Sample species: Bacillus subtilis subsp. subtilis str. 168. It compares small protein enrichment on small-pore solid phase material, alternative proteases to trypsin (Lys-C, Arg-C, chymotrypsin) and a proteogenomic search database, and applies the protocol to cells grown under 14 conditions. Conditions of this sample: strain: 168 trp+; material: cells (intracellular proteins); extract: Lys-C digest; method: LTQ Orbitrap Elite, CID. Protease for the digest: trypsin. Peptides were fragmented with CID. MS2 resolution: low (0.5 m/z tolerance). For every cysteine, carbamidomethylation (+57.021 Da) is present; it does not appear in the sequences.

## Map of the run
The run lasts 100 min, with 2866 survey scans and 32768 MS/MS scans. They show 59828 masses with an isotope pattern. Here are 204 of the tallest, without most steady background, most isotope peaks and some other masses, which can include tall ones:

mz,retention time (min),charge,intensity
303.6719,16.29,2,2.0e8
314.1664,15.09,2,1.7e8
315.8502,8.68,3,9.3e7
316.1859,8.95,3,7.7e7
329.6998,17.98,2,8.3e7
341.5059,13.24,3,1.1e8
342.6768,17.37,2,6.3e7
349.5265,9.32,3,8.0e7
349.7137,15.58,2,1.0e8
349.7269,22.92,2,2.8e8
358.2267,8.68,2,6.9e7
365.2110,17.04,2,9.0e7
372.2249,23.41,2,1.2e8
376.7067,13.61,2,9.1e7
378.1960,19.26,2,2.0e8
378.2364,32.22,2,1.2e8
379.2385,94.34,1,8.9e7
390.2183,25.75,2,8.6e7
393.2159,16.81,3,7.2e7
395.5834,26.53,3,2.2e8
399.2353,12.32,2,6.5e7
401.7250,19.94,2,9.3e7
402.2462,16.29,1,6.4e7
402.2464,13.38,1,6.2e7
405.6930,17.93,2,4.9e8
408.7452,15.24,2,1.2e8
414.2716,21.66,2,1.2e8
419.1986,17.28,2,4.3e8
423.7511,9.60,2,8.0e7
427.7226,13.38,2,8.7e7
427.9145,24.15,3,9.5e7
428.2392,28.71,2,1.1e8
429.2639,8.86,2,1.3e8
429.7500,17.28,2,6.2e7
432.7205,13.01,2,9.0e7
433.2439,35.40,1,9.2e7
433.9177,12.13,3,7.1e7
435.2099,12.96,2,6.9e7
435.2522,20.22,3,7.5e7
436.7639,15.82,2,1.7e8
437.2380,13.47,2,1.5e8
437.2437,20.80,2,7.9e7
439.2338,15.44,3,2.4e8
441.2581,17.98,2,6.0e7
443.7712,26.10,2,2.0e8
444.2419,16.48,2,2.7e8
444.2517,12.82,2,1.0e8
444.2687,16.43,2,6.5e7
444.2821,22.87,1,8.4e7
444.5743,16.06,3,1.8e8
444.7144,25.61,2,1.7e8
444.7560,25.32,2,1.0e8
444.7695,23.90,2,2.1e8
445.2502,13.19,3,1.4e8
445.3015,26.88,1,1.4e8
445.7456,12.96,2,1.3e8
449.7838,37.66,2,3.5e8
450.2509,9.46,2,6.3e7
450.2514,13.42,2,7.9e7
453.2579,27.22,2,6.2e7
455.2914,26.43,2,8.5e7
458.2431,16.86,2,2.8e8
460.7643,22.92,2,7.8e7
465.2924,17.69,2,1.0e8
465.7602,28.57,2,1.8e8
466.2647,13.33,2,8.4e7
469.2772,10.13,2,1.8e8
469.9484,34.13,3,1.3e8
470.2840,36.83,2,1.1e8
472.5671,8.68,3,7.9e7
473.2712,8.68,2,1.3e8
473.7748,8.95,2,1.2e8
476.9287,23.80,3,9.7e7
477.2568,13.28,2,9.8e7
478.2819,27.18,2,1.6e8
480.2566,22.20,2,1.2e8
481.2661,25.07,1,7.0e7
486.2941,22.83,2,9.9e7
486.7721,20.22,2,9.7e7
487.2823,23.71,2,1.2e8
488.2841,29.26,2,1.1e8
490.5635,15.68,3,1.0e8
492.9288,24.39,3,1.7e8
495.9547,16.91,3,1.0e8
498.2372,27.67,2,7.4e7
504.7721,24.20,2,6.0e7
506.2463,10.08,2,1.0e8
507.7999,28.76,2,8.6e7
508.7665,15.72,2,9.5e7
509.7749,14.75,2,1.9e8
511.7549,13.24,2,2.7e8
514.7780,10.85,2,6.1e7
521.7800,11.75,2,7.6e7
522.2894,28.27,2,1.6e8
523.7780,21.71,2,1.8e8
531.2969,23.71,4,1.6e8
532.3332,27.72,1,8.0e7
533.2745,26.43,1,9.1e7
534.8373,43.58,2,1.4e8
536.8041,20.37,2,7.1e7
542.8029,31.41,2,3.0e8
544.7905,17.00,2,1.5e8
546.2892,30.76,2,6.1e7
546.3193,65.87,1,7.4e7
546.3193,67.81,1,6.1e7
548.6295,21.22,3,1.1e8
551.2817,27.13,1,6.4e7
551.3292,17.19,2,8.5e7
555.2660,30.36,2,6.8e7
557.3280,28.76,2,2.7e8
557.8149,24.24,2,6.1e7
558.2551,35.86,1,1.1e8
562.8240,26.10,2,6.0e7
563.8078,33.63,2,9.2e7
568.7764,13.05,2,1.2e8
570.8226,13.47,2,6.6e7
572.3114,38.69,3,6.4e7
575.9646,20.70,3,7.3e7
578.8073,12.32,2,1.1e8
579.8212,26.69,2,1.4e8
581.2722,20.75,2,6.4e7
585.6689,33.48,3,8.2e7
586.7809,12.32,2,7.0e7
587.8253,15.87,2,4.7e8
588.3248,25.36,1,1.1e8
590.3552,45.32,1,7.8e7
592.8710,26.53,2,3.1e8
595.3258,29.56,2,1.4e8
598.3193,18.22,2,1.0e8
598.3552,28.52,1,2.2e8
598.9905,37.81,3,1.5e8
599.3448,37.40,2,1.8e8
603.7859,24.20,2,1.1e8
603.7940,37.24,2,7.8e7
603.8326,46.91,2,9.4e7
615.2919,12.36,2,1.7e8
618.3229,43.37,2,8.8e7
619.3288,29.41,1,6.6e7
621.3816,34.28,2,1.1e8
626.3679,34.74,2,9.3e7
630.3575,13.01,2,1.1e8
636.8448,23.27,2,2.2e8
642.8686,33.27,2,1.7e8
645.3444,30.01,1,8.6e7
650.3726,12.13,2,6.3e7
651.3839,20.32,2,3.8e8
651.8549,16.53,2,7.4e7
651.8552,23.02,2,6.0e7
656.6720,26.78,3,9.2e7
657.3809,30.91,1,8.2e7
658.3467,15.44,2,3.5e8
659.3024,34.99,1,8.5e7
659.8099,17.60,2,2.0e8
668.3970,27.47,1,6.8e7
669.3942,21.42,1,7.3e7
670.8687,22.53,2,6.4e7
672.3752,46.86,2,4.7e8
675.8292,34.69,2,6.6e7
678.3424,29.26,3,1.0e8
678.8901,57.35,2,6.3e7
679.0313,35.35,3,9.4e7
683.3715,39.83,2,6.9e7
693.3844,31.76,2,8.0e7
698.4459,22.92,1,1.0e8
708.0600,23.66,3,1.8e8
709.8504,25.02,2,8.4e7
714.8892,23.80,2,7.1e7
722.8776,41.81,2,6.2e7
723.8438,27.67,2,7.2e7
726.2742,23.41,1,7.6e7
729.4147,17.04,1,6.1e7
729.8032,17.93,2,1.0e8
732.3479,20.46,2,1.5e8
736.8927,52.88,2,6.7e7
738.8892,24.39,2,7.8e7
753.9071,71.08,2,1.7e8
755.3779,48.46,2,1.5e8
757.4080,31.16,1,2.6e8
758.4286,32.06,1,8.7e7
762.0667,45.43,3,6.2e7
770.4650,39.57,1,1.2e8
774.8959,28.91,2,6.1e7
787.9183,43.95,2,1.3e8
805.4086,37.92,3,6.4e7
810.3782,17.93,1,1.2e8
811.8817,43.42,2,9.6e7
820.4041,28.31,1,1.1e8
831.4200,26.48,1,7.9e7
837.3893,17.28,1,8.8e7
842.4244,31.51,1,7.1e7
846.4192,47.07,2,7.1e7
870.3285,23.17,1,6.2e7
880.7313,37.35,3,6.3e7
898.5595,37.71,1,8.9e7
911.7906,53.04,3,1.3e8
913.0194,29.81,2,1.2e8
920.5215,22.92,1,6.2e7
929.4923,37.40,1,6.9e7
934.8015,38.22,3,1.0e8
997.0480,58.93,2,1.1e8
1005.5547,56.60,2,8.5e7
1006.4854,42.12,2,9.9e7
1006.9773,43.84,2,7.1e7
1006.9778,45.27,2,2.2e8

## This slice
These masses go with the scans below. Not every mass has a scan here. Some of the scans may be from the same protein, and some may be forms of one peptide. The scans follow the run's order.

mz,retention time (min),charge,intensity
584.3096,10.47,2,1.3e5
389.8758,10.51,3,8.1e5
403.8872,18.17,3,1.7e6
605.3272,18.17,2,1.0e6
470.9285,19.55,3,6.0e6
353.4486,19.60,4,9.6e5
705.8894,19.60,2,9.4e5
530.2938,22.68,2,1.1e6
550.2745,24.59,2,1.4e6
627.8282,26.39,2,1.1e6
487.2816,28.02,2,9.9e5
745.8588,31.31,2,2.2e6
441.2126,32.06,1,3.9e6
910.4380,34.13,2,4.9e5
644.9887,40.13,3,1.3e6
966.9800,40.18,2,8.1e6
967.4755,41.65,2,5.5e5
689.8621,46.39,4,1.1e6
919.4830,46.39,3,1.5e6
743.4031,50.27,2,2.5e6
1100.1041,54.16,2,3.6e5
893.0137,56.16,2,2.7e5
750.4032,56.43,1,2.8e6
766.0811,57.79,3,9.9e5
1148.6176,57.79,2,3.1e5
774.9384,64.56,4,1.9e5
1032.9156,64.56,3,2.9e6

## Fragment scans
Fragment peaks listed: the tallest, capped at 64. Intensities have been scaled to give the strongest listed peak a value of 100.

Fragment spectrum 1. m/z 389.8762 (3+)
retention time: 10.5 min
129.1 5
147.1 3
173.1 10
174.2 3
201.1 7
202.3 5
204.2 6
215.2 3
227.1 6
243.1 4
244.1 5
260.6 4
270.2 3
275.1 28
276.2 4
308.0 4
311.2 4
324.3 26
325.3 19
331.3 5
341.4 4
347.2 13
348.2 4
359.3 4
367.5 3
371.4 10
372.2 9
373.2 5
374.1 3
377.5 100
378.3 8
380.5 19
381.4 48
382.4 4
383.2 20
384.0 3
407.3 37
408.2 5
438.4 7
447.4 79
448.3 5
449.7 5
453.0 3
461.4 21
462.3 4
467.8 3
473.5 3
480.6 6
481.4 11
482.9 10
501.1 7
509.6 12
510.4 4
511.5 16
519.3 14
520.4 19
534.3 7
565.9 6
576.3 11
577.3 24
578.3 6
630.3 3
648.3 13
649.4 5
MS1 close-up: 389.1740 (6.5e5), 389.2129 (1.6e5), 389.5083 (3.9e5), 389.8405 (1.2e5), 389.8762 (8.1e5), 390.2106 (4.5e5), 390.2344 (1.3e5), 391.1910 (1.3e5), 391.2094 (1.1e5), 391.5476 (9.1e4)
Annotated peaks: [(147.1, "y(1)"), (204.2, "y(2)"), (275.1, "y(3)"), (519.3, "y(5)"), (648.3, "y(6)"), (381.4, "y(7)++"), (449.7, "y(8)++"), (270.2, "b(2)"), (407.3, "b(3)"), (520.4, "b(4)"), (447.4, "b(7)++"), (482.9, "b(8)++"), (511.5, "b(9)++"), (372.2, "y(4)-H2O or y(7)-H2O++"), (408.2, "b(3) iso1")]
Interpretation: RLHLEEDAGK
Certainty: 99%
Lower-ranked matches: none
Protein: Aspartyl/glutamyl-tRNA(Asn/Gln) amidotransferase subunit B (gatB, O30509)

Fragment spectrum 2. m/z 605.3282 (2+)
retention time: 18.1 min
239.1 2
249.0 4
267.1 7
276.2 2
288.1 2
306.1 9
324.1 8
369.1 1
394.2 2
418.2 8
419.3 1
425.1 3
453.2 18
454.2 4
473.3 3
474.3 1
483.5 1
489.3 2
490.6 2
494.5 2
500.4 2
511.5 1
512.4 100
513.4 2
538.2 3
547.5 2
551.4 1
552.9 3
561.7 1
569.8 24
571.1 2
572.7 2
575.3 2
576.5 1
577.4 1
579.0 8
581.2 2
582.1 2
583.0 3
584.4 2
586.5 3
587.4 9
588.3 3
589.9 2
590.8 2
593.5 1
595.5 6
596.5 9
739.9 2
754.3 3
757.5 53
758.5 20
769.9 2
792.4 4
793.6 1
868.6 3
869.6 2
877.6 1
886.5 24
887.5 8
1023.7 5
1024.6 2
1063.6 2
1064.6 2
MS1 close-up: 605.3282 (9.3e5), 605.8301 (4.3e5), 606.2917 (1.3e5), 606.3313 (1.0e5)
Annotated peaks: [(418.2, "y(4)"), (757.5, "y(7)"), (886.5, "y(8)"), (1023.7, "y(9)"), (512.4, "y(9)++"), (324.1, "b(3)"), (453.2, "b(4)"), (792.4, "b(7)"), (1063.6, "b(10)"), (868.6, "y(8)-H2O"), (552.9, "y(10)-H2O++"), (306.1, "b(3)-H2O"), (596.5, "parent-H2O++"), (419.3, "y(4) iso1"), (454.2, "b(4) iso1"), (758.5, "y(7) iso1"), (793.6, "b(7) iso1"), (869.6, "y(8)-H2O iso1"), (887.5, "y(8) iso1"), (1024.6, "y(9) iso1"), (1064.6, "b(10) iso1")]
Interpretation: SVHEPLQ[+0.9840]TGIK
Certainty: 95%
Lower-ranked matches: none
Protein: ATP synthase subunit alpha (atpA, P37808)

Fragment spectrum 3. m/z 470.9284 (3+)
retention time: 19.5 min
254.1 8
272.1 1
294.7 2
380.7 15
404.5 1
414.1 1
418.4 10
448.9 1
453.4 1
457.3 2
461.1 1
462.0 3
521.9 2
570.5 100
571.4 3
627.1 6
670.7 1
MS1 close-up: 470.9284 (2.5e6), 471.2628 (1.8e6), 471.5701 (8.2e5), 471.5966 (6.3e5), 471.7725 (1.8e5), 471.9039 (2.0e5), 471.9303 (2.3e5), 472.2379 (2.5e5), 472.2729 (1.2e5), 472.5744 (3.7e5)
Annotated peaks: [(294.7, "y(4)++"), (570.5, "y(9)++"), (380.7, "y(9)+++"), (627.1, "y(10)++"), (418.4, "y(10)+++"), (254.1, "b(3)-H2O")]
Interpretation: ASIPELPDERRK
Certainty: 99%
Lower-ranked matches: none
Protein: Aspartyl/glutamyl-tRNA(Asn/Gln) amidotransferase subunit B (gatB, O30509)

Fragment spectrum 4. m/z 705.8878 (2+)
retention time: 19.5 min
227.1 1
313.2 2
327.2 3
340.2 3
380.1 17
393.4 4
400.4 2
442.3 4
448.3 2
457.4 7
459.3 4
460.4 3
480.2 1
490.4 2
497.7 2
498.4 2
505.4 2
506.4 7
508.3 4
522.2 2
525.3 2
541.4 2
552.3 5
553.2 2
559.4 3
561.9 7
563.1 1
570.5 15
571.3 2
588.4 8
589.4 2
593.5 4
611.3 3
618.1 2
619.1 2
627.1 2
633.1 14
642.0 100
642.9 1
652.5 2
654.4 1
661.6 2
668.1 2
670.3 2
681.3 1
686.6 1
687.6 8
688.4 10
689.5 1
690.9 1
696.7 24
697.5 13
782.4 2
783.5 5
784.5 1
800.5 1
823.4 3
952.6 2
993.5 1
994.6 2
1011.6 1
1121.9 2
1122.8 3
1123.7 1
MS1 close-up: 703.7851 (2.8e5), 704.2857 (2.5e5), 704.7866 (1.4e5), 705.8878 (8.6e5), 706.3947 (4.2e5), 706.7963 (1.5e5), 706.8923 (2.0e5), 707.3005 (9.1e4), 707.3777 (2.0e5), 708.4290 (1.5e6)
Annotated peaks: [(459.3, "y(3)"), (588.4, "y(4)"), (457.4, "y(7)++"), (498.4, "b(5)"), (611.3, "b(6)"), (823.4, "b(8)"), (633.1, "b(11)++"), (442.3, "y(3)-NH3"), (782.4, "y(6)-H2O"), (783.5, "y(6)-NH3"), (593.5, "b(6)-H2O"), (570.5, "y(9)++ or y(4)-H2O"), (696.7, "parent-H2O++"), (589.4, "y(4) iso1"), (784.5, "y(6)-NH3 iso1")]
Interpretation: ASIPELPDERRK
Certainty: 99%
Lower-ranked matches: none
Protein: Aspartyl/glutamyl-tRNA(Asn/Gln) amidotransferase subunit B (gatB, O30509)

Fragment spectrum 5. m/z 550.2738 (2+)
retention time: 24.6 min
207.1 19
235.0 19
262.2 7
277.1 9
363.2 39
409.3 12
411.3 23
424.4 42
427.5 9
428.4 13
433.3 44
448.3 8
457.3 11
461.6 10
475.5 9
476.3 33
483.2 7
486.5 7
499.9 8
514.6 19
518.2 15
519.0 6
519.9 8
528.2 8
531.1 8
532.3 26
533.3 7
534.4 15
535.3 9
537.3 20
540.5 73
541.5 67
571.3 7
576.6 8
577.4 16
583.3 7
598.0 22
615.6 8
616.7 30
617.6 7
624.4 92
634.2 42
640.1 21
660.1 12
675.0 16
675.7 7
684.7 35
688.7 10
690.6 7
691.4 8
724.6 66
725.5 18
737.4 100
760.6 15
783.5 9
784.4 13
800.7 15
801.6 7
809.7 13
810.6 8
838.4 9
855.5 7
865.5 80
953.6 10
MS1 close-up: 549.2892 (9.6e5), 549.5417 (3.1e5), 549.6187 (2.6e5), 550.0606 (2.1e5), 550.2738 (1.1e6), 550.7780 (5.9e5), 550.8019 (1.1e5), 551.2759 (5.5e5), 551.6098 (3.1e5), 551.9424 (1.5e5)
Annotated peaks: [(262.2, "y(2)"), (409.3, "y(3)"), (537.3, "y(4)"), (624.4, "y(5)"), (737.4, "y(6)"), (865.5, "y(7)"), (433.3, "y(7)++"), (235.0, "b(2)"), (363.2, "b(3)"), (476.3, "b(4)"), (691.4, "b(6)"), (838.4, "b(7)"), (207.1, "a(2)"), (448.3, "a(4)")]
Interpretation: AYQISQFDK
Certainty: 99%
Lower-ranked matches: none
Protein: Aspartyl/glutamyl-tRNA(Asn/Gln) amidotransferase subunit B (gatB, O30509)

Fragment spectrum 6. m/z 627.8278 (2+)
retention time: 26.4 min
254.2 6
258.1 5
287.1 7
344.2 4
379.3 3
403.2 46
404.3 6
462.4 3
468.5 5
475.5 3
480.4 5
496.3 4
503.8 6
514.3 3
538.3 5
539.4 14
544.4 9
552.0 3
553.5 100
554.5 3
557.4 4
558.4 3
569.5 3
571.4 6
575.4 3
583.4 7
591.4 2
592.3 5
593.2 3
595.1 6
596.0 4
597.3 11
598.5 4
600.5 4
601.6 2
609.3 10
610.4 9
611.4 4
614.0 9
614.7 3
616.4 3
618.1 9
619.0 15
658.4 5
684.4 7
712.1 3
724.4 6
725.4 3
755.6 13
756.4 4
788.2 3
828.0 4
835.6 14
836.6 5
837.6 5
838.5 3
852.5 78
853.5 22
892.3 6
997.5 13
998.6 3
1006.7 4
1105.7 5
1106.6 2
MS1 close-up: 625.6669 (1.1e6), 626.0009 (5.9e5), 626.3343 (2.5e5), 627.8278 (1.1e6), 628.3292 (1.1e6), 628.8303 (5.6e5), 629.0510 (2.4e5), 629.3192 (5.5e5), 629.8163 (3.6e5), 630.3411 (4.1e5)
Annotated peaks: [(403.2, "y(4)"), (658.4, "y(7)"), (997.5, "y(10)"), (258.1, "b(2)"), (597.3, "b(5)"), (684.4, "b(6)"), (852.5, "b(8)"), (1105.7, "b(11)"), (553.5, "b(11)++"), (544.4, "b(11)-H2O++"), (619.0, "parent-H2O++"), (404.3, "y(4) iso1"), (598.5, "b(5) iso1"), (853.5, "b(8) iso1"), (998.6, "y(10) iso1"), (1106.6, "b(11) iso1")]
Interpretation: TRPIESPAPGVM
Certainty: 99%
Lower-ranked matches: none
Protein: ATP synthase subunit alpha (atpA, P37808)

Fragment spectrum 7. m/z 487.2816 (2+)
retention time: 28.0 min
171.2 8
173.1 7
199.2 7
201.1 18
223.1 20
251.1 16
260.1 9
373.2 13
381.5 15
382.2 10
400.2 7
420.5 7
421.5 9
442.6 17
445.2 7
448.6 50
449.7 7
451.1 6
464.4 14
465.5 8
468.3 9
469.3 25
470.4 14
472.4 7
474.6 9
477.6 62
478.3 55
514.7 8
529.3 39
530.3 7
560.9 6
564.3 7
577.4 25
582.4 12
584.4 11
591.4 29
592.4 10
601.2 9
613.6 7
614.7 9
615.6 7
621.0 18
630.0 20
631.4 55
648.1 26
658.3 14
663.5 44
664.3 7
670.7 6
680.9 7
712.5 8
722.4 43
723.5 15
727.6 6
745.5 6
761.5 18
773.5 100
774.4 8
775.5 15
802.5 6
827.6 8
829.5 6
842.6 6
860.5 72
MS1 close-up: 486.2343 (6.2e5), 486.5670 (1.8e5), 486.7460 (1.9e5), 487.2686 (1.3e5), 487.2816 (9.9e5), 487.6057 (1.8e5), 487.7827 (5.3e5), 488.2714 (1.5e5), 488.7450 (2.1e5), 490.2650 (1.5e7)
Annotated peaks: [(260.1, "y(2)"), (373.2, "y(3)"), (472.4, "y(4)"), (529.3, "y(5)"), (773.5, "y(7)"), (860.5, "y(8)"), (201.1, "b(2)"), (445.2, "b(4)"), (601.2, "b(6)"), (842.6, "y(8)-H2O"), (173.1, "a(2)"), (478.3, "parent-H2O++"), (530.3, "y(5) iso1"), (774.4, "y(7) iso1")]
Interpretation: ISDEGVLLK
Certainty: 99%
Lower-ranked matches: none
Protein: Aspartyl/glutamyl-tRNA(Asn/Gln) amidotransferase subunit B (gatB, O30509)

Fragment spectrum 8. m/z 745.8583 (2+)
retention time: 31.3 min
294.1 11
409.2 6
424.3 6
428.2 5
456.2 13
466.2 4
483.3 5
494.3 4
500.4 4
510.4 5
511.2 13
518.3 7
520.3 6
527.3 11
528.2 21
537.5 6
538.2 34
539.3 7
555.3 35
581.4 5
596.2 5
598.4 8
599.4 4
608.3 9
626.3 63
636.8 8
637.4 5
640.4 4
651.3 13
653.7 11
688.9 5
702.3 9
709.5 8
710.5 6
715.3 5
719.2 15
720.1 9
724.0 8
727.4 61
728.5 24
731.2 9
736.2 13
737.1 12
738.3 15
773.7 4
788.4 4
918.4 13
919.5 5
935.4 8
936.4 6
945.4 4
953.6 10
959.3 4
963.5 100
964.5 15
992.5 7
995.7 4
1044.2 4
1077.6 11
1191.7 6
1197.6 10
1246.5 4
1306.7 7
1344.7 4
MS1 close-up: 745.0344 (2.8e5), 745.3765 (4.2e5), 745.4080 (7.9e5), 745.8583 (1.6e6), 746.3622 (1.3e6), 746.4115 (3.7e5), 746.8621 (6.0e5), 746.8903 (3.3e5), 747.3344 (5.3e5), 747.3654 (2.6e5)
Annotated peaks: [(294.1, "y(2)"), (409.2, "y(3)"), (538.2, "y(4)"), (651.3, "y(5)"), (738.3, "y(6)"), (963.5, "y(8)"), (1077.6, "y(9)"), (1191.7, "y(10)"), (653.7, "y(11)++"), (528.2, "b(5)"), (953.6, "b(9)"), (1197.6, "b(11)"), (1344.7, "b(12)"), (520.3, "y(4)-H2O"), (511.2, "b(5)-NH3"), (608.3, "b(6)-NH3"), (736.2, "b(7)-NH3"), (935.4, "b(9)-H2O"), (500.4, "a(5)"), (964.5, "y(8) iso1")]
Interpretation: ALDNNPQSIEDFK
Certainty: 99%
Lower-ranked matches: none
Protein: Aspartyl/glutamyl-tRNA(Asn/Gln) amidotransferase subunit B (gatB, O30509)

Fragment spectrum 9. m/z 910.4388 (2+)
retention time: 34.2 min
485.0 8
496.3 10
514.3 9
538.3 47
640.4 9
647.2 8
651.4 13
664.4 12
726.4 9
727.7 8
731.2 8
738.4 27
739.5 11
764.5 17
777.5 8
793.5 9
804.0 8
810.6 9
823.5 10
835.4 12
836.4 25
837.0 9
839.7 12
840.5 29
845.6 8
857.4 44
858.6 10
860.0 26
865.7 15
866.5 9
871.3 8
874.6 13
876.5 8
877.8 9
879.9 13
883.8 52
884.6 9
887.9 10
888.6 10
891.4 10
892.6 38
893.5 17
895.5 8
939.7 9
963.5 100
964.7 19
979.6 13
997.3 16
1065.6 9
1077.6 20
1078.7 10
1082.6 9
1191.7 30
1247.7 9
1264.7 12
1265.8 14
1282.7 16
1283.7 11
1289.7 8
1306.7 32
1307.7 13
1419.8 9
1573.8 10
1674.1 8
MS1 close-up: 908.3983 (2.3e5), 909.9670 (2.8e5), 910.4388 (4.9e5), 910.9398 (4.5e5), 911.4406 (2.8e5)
Relative to scan 8, the neutral mass is about 329.16 Da heavier. Shared peaks include scan 8's y(4), y(5), y(6), y(8), y(9) and y(10). Shifted by that mass: that scan's b(5) to 857.4 (b(8) here), b(9) to 1282.7 (b(12) here).
Annotated peaks: [(538.3, "y(4)"), (651.4, "y(5)"), (738.4, "y(6)"), (866.5, "y(7)"), (963.5, "y(8)"), (1077.6, "y(9)"), (1191.7, "y(10)"), (1306.7, "y(11)"), (1419.8, "y(12)"), (810.6, "y(14)++"), (514.3, "b(5)"), (857.4, "b(8)"), (1082.6, "b(10)"), (1282.7, "b(12)"), (1289.7, "y(11)-NH3"), (496.3, "b(5)-H2O"), (726.4, "b(7)-NH3"), (840.5, "b(8)-NH3"), (1065.6, "b(10)-NH3"), (1264.7, "b(12)-H2O"), (739.5, "y(6) iso1"), (1078.7, "y(9) iso1"), (1283.7, "b(12) iso1"), (1307.7, "y(11) iso1")]
Interpretation: VTEALDNNPQSIEDFK
Certainty: 99%
Lower-ranked matches: none
Protein: Aspartyl/glutamyl-tRNA(Asn/Gln) amidotransferase subunit B (gatB, O30509)

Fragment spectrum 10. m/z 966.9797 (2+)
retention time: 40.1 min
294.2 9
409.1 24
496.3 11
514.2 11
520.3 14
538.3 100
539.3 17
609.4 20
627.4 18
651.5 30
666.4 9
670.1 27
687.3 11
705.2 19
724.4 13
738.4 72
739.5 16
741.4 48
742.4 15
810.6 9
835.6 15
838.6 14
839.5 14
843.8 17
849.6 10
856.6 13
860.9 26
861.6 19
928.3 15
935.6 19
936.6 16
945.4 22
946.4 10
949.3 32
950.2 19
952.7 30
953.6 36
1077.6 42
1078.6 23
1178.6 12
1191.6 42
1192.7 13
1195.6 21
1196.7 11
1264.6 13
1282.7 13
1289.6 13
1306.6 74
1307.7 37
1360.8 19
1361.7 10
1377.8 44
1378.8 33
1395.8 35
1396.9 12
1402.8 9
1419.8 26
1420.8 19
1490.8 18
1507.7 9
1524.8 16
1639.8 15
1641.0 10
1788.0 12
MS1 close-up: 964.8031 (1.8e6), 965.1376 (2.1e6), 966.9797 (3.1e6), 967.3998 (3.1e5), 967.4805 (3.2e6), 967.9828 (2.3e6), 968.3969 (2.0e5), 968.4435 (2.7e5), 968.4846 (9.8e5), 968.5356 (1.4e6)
Against scan 9, the neutral mass is about 113.08 Da heavier. Shared peaks include that scan's y(4), y(5), y(6), y(9), y(10), y(11), y(12) and y(14)++. Shifted by that mass: that scan's b(5) to 627.4 (b(6) here), b(10) to 1195.6 (b(11) here), b(12) to 1395.8 (b(13) here).
Annotated peaks: [(294.2, "y(2)"), (409.1, "y(3)"), (538.3, "y(4)"), (651.5, "y(5)"), (738.4, "y(6)"), (1077.6, "y(9)"), (1191.6, "y(10)"), (1306.6, "y(11)"), (1419.8, "y(12)"), (1490.8, "y(13)"), (810.6, "y(14)++"), (860.9, "y(15)++"), (514.2, "b(5)"), (627.4, "b(6)"), (742.4, "b(7)"), (856.6, "b(8)"), (1195.6, "b(11)"), (1282.7, "b(12)"), (1395.8, "b(13)"), (1524.8, "b(14)"), (1639.8, "b(15)"), (520.3, "y(4)-H2O"), (1289.6, "y(11)-NH3"), (1402.8, "y(12)-NH3"), (496.3, "b(5)-H2O"), (609.4, "b(6)-H2O"), (724.4, "b(7)-H2O"), (838.6, "b(8)-H2O"), (839.5, "b(8)-NH3"), (1178.6, "b(11)-NH3"), (1264.6, "b(12)-H2O"), (1377.8, "b(13)-H2O"), (1507.7, "b(14)-NH3"), (739.5, "y(6) iso1"), (1078.6, "y(9) iso1"), (1192.7, "y(10) iso1"), (1196.7, "b(11) iso1"), (1307.7, "y(11) iso1"), (1378.8, "b(13)-H2O iso1"), (1396.9, "b(13) iso1"), (1420.8, "y(12) iso1"), (1641.0, "b(15) iso1")]
Interpretation: LVTEALDNNPQSIEDFK
Certainty: 98%
Lower-ranked matches: none
Protein: Aspartyl/glutamyl-tRNA(Asn/Gln) amidotransferase subunit B (gatB, O30509)

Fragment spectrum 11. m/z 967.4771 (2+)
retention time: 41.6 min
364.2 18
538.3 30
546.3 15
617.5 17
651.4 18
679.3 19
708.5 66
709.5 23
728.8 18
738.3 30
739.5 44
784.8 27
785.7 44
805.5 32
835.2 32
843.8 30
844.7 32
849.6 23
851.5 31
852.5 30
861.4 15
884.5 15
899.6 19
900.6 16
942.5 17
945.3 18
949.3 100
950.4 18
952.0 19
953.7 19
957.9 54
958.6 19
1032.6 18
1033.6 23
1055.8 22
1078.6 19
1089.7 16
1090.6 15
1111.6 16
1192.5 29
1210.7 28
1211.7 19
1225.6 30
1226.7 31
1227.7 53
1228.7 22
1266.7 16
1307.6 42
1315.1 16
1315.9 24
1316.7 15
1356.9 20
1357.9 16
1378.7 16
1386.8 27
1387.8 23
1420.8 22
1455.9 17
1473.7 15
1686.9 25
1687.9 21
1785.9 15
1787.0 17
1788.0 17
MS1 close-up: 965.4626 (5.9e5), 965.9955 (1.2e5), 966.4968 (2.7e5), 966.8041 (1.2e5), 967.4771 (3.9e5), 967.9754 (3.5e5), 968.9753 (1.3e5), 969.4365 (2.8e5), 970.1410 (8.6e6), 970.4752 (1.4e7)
Annotated peaks: [(538.3, "y(4)"), (651.4, "y(5)"), (738.3, "y(6)"), (1078.6, "y(9)"), (1192.5, "y(10)"), (1307.6, "y(11)"), (1420.8, "y(12)"), (861.4, "y(15)++"), (1473.7, "y(13)-H2O"), (1266.7, "b(12)-NH3"), (1378.7, "b(13)-H2O"), (958.6, "parent-H2O++")]
Interpretation: LVTEALDNN[+0.9840]PQSIEDFK
Certainty: 45%
Lower-ranked matches: LVTEALDNNPQ[+0.9840]SIEDFK, 45%
The peaks do not settle the modification site.
Protein: Aspartyl/glutamyl-tRNA(Asn/Gln) amidotransferase subunit B (gatB, O30509)

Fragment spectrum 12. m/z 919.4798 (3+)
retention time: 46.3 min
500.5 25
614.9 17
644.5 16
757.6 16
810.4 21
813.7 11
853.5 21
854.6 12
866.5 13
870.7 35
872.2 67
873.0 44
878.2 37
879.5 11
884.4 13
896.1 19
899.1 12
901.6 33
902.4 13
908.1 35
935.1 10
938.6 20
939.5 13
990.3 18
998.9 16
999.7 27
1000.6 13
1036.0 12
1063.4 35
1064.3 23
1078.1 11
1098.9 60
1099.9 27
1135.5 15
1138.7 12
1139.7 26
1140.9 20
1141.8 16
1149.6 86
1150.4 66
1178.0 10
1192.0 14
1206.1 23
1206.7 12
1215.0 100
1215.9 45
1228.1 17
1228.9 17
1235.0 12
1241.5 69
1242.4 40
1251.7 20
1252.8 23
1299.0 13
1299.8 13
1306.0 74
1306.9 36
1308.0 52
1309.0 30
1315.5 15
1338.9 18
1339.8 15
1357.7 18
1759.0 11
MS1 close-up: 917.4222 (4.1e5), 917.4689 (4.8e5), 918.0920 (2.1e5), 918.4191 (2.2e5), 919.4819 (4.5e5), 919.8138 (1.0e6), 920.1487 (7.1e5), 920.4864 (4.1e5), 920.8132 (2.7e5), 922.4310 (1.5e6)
Annotated peaks: [(644.5, "y(5)"), (757.6, "y(6)"), (870.7, "y(7)"), (999.7, "y(8)"), (500.5, "y(8)++"), (1228.9, "y(10)"), (614.9, "y(10)++"), (1357.7, "y(11)"), (878.2, "y(14)++"), (998.9, "y(16)++"), (1063.4, "y(17)++"), (1098.9, "y(18)++"), (1149.6, "y(19)++"), (1215.0, "y(20)++"), (810.4, "y(20)+++"), (1308.0, "y(22)++"), (896.1, "y(23)+++"), (879.5, "b(16)++"), (1135.5, "b(20)++"), (1192.0, "b(21)++"), (1241.5, "b(22)++"), (1306.0, "b(23)++"), (853.5, "y(7)-NH3 or y(21)+++")]
Interpretation: AAGEMTAEQLRQIENDEIIRIVEK
Certainty: 99%
Lower-ranked matches: none
Protein: Uncharacterized protein YxjG (yxjG, P42318)

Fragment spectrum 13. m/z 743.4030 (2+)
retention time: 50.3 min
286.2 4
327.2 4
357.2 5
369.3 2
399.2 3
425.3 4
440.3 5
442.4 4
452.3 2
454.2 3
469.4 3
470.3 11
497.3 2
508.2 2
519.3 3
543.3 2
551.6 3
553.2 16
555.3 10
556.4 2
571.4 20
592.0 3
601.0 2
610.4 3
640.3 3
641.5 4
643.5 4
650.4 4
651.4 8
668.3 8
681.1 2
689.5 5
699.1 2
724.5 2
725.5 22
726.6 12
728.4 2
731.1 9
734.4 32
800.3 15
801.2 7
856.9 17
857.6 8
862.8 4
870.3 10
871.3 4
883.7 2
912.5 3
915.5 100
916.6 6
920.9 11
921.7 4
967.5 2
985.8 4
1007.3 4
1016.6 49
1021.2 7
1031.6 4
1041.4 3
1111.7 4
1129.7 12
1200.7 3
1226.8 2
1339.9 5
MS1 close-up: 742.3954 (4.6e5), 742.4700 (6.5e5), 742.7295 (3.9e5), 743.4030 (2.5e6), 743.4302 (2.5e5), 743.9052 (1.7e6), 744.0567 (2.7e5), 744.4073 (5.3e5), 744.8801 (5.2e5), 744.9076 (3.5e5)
Annotated peaks: [(519.3, "y(5)"), (689.5, "y(7)"), (915.5, "y(9)"), (1016.6, "y(10)"), (1129.7, "y(11)"), (1200.7, "y(12)"), (601.0, "y(12)++"), (286.2, "b(3)"), (357.2, "b(4)"), (470.3, "b(5)"), (571.4, "b(6)"), (668.3, "b(7)"), (967.5, "b(10)"), (1339.9, "b(14)"), (1111.7, "y(11)-H2O"), (452.3, "b(5)-H2O"), (651.4, "b(7)-NH3"), (442.4, "a(5)"), (543.3, "a(6)"), (734.4, "parent-H2O++"), (916.6, "y(9) iso1")]
Interpretation: ADVALTPEGLAGMIK
Certainty: 99%
Lower-ranked matches: none
Protein: Aspartyl/glutamyl-tRNA(Asn/Gln) amidotransferase subunit B (gatB, O30509)

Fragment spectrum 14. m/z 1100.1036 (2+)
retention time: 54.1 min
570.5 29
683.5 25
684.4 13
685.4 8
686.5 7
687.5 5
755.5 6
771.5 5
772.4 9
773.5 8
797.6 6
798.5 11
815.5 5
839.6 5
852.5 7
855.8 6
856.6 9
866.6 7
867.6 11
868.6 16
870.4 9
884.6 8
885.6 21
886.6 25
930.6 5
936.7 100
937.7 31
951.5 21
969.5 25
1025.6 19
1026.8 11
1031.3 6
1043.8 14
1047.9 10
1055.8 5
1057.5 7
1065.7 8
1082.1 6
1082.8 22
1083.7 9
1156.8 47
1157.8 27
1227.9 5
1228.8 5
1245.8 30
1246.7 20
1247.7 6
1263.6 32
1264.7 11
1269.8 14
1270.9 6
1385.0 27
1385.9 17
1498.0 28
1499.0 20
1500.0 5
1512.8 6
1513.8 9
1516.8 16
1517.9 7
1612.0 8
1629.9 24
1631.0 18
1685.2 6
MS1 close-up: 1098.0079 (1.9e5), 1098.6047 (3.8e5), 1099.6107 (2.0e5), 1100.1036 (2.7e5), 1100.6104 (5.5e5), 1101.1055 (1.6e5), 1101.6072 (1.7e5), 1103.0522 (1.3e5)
Annotated peaks: [(570.5, "y(5)"), (683.5, "y(6)"), (839.6, "y(8)"), (936.7, "y(9)"), (1156.8, "y(11)"), (1269.8, "y(12)"), (1385.0, "y(13)"), (1498.0, "y(14)"), (815.5, "b(8)"), (930.6, "b(9)"), (1263.6, "b(12)"), (1516.8, "b(15)"), (1629.9, "b(16)"), (1055.8, "y(20)-H2O++"), (797.6, "b(8)-H2O"), (798.5, "b(8)-NH3"), (1025.6, "b(10)-H2O"), (1245.8, "b(12)-H2O"), (1612.0, "b(16)-H2O"), (1082.8, "y(10)-NH3 or b(11)-H2O"), (937.7, "y(9) iso1"), (1157.8, "y(11) iso1"), (1264.7, "b(12) iso1"), (1270.9, "y(12) iso1"), (1385.9, "y(13) iso1"), (1499.0, "y(14) iso1"), (1517.9, "b(15) iso1"), (1631.0, "b(16) iso1")]
Interpretation: ANTQTSVIDLGYPGVLPVLNK
Certainty: 90%
Lower-ranked matches: none
Protein: Aspartyl/glutamyl-tRNA(Asn/Gln) amidotransferase subunit B (gatB, O30509)

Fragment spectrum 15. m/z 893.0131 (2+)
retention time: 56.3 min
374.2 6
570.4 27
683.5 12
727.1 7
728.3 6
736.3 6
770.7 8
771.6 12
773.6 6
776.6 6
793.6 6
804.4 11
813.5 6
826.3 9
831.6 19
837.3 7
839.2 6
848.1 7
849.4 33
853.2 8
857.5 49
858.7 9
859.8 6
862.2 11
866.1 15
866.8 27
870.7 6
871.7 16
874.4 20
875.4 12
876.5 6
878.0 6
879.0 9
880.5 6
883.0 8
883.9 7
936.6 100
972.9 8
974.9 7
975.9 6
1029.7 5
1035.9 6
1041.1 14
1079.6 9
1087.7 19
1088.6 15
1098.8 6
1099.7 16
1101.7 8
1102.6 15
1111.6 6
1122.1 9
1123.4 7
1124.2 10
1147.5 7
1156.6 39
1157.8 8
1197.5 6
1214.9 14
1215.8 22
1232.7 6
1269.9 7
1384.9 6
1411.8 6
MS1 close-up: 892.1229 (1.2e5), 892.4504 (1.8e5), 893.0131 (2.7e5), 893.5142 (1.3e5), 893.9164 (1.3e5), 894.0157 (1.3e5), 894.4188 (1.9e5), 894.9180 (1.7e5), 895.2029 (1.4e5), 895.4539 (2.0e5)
Compared with scan 14, the neutral mass is about 414.18 Da lighter. Recurring here: scan 14's y(5), y(6), y(9), y(11), y(12) and y(13). Shifted by that mass: that scan's b(12) to 849.4 (b(8) here), b(15) to 1102.6 (b(11) here), b(16) to 1215.8 (b(12) here).
Annotated peaks: [(374.2, "y(3)"), (570.4, "y(5)"), (683.5, "y(6)"), (936.6, "y(9)"), (1099.7, "y(10)"), (1156.6, "y(11)"), (1269.9, "y(12)"), (1384.9, "y(13)"), (849.4, "b(8)"), (1102.6, "b(11)"), (1215.8, "b(12)"), (1411.8, "b(14)"), (831.6, "b(8)-H2O"), (1197.5, "b(12)-H2O"), (1157.8, "y(11) iso1")]
Interpretation: TSVIDLGYPGVLPVLNK
Certainty: 99%
Lower-ranked matches: none
Protein: Aspartyl/glutamyl-tRNA(Asn/Gln) amidotransferase subunit B (gatB, O30509)

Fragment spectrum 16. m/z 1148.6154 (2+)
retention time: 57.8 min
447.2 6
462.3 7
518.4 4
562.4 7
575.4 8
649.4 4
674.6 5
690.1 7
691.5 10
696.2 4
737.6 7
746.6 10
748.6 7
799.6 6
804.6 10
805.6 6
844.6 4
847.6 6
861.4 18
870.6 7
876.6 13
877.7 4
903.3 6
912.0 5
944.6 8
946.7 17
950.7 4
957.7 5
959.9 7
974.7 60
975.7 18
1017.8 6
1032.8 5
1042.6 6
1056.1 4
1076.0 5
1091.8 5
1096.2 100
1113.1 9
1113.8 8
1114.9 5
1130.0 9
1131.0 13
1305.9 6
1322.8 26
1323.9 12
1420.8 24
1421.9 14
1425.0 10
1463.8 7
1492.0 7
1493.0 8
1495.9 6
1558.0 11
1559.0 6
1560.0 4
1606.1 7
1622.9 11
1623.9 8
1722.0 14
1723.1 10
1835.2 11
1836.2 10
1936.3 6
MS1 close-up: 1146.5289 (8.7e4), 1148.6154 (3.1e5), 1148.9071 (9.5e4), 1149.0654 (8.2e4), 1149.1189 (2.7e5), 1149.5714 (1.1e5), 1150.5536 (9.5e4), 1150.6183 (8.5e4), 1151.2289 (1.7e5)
Annotated peaks: [(462.3, "y(4)"), (575.4, "y(5)"), (674.6, "y(6)"), (805.6, "y(7)"), (876.6, "y(8)"), (1322.8, "y(12)"), (1493.0, "y(14)"), (1606.1, "y(15)"), (562.4, "b(4)"), (691.5, "b(5)"), (804.6, "b(6)"), (974.7, "b(8)"), (1420.8, "b(12)"), (1492.0, "b(13)"), (746.6, "b(13)++"), (1622.9, "b(14)"), (1722.0, "b(15)"), (1835.2, "b(16)"), (1936.3, "b(17)"), (844.6, "b(7)-NH3"), (957.7, "b(8)-NH3"), (946.7, "a(8)"), (1463.8, "a(13)"), (861.4, "b(7) or b(15)++"), (877.7, "y(8) iso1"), (975.7, "b(8) iso1"), (1323.9, "y(12) iso1"), (1421.9, "b(12) iso1"), (1623.9, "b(14) iso1"), (1723.1, "b(15) iso1"), (1836.2, "b(16) iso1")]
Interpretation: RYIEELGLPAYDAMVLTLTK
Certainty: 99%
Lower-ranked matches: none
Protein: a variant or close relative of Aspartyl/glutamyl-tRNA(Asn/Gln) amidotransferase subunit B (gatB, O30509)

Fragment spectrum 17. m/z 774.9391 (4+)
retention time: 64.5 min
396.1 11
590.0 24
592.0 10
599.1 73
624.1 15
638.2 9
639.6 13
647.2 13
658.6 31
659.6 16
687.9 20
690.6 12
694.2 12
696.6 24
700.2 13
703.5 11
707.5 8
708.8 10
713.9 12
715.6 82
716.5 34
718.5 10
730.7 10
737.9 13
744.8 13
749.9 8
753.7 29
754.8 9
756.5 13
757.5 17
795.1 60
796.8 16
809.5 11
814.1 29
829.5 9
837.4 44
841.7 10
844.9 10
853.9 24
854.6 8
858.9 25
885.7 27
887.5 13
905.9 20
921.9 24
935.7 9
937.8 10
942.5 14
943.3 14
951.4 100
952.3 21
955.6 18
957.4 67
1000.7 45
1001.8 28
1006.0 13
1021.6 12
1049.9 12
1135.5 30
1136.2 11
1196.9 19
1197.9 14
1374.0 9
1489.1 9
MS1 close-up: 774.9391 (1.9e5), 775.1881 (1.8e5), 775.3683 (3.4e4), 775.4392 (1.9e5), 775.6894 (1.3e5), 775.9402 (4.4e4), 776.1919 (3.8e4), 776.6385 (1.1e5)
Annotated peaks: [(658.6, "y(6)"), (715.6, "y(7)"), (885.7, "y(9)"), (1000.7, "y(10)"), (1196.9, "y(12)"), (599.1, "y(12)++"), (796.8, "y(16)++"), (853.9, "y(17)++"), (647.2, "b(12)++"), (696.6, "b(13)++"), (753.7, "b(14)++"), (858.9, "b(16)++"), (951.4, "b(18)++"), (1135.5, "b(22)++"), (1374.0, "b(13)-H2O"), (659.6, "y(6) iso1"), (716.5, "y(7) iso1"), (1001.8, "y(10) iso1"), (1197.9, "y(12) iso1")]
Interpretation: EVPVGEELIGRIVNPLGQPVDGLGPILTSK
Certainty: 90%
Lower-ranked matches: none
Protein: ATP synthase subunit alpha (atpA, P37808)

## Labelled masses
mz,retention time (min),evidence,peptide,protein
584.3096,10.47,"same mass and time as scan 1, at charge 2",RLHLEEDAGK,gatB
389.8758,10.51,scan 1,RLHLEEDAGK,gatB
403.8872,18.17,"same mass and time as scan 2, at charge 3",SVHEPLQ[+0.9840]TGIK,atpA
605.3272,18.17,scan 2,SVHEPLQ[+0.9840]TGIK,atpA
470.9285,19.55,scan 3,ASIPELPDERRK,gatB
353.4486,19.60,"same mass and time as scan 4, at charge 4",ASIPELPDERRK,gatB
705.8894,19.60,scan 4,ASIPELPDERRK,gatB
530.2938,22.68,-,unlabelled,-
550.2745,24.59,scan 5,AYQISQFDK,gatB
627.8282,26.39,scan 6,TRPIESPAPGVM,atpA
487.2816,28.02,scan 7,ISDEGVLLK,gatB
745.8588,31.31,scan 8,ALDNNPQSIEDFK,gatB
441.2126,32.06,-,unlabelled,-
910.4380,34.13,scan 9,VTEALDNNPQSIEDFK,gatB
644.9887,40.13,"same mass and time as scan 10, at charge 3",LVTEALDNNPQSIEDFK,gatB
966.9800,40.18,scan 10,LVTEALDNNPQSIEDFK,gatB
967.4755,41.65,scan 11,LVTEALDNN[+0.9840]PQSIEDFK (site uncertain),gatB
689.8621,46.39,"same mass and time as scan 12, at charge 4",AAGEMTAEQLRQIENDEIIRIVEK,yxjG
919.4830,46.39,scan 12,AAGEMTAEQLRQIENDEIIRIVEK,yxjG
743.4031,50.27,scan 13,ADVALTPEGLAGMIK,gatB
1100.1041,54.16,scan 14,ANTQTSVIDLGYPGVLPVLNK,gatB
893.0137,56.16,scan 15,TSVIDLGYPGVLPVLNK,gatB
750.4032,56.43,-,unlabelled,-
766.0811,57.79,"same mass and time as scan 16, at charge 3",RYIEELGLPAYDAMVLTLTK,a variant or close relative of gatB
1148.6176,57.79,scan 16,RYIEELGLPAYDAMVLTLTK,a variant or close relative of gatB
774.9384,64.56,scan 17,EVPVGEELIGRIVNPLGQPVDGLGPILTSK,atpA
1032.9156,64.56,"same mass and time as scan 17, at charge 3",EVPVGEELIGRIVNPLGQPVDGLGPILTSK,atpA

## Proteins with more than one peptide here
- Scans 1, 3, 4, 5, 7, 8, 9, 10, 11, 13, 14, 15 and 16: 11 peptides of Aspartyl/glutamyl-tRNA(Asn/Gln) amidotransferase subunit B (gatB, O30509) or of its close relatives.
- Scans 2, 6 and 17: 3 peptides of ATP synthase subunit alpha (atpA, P37808). These scans cover residues 96-137 and 141-151 of its 502 residues.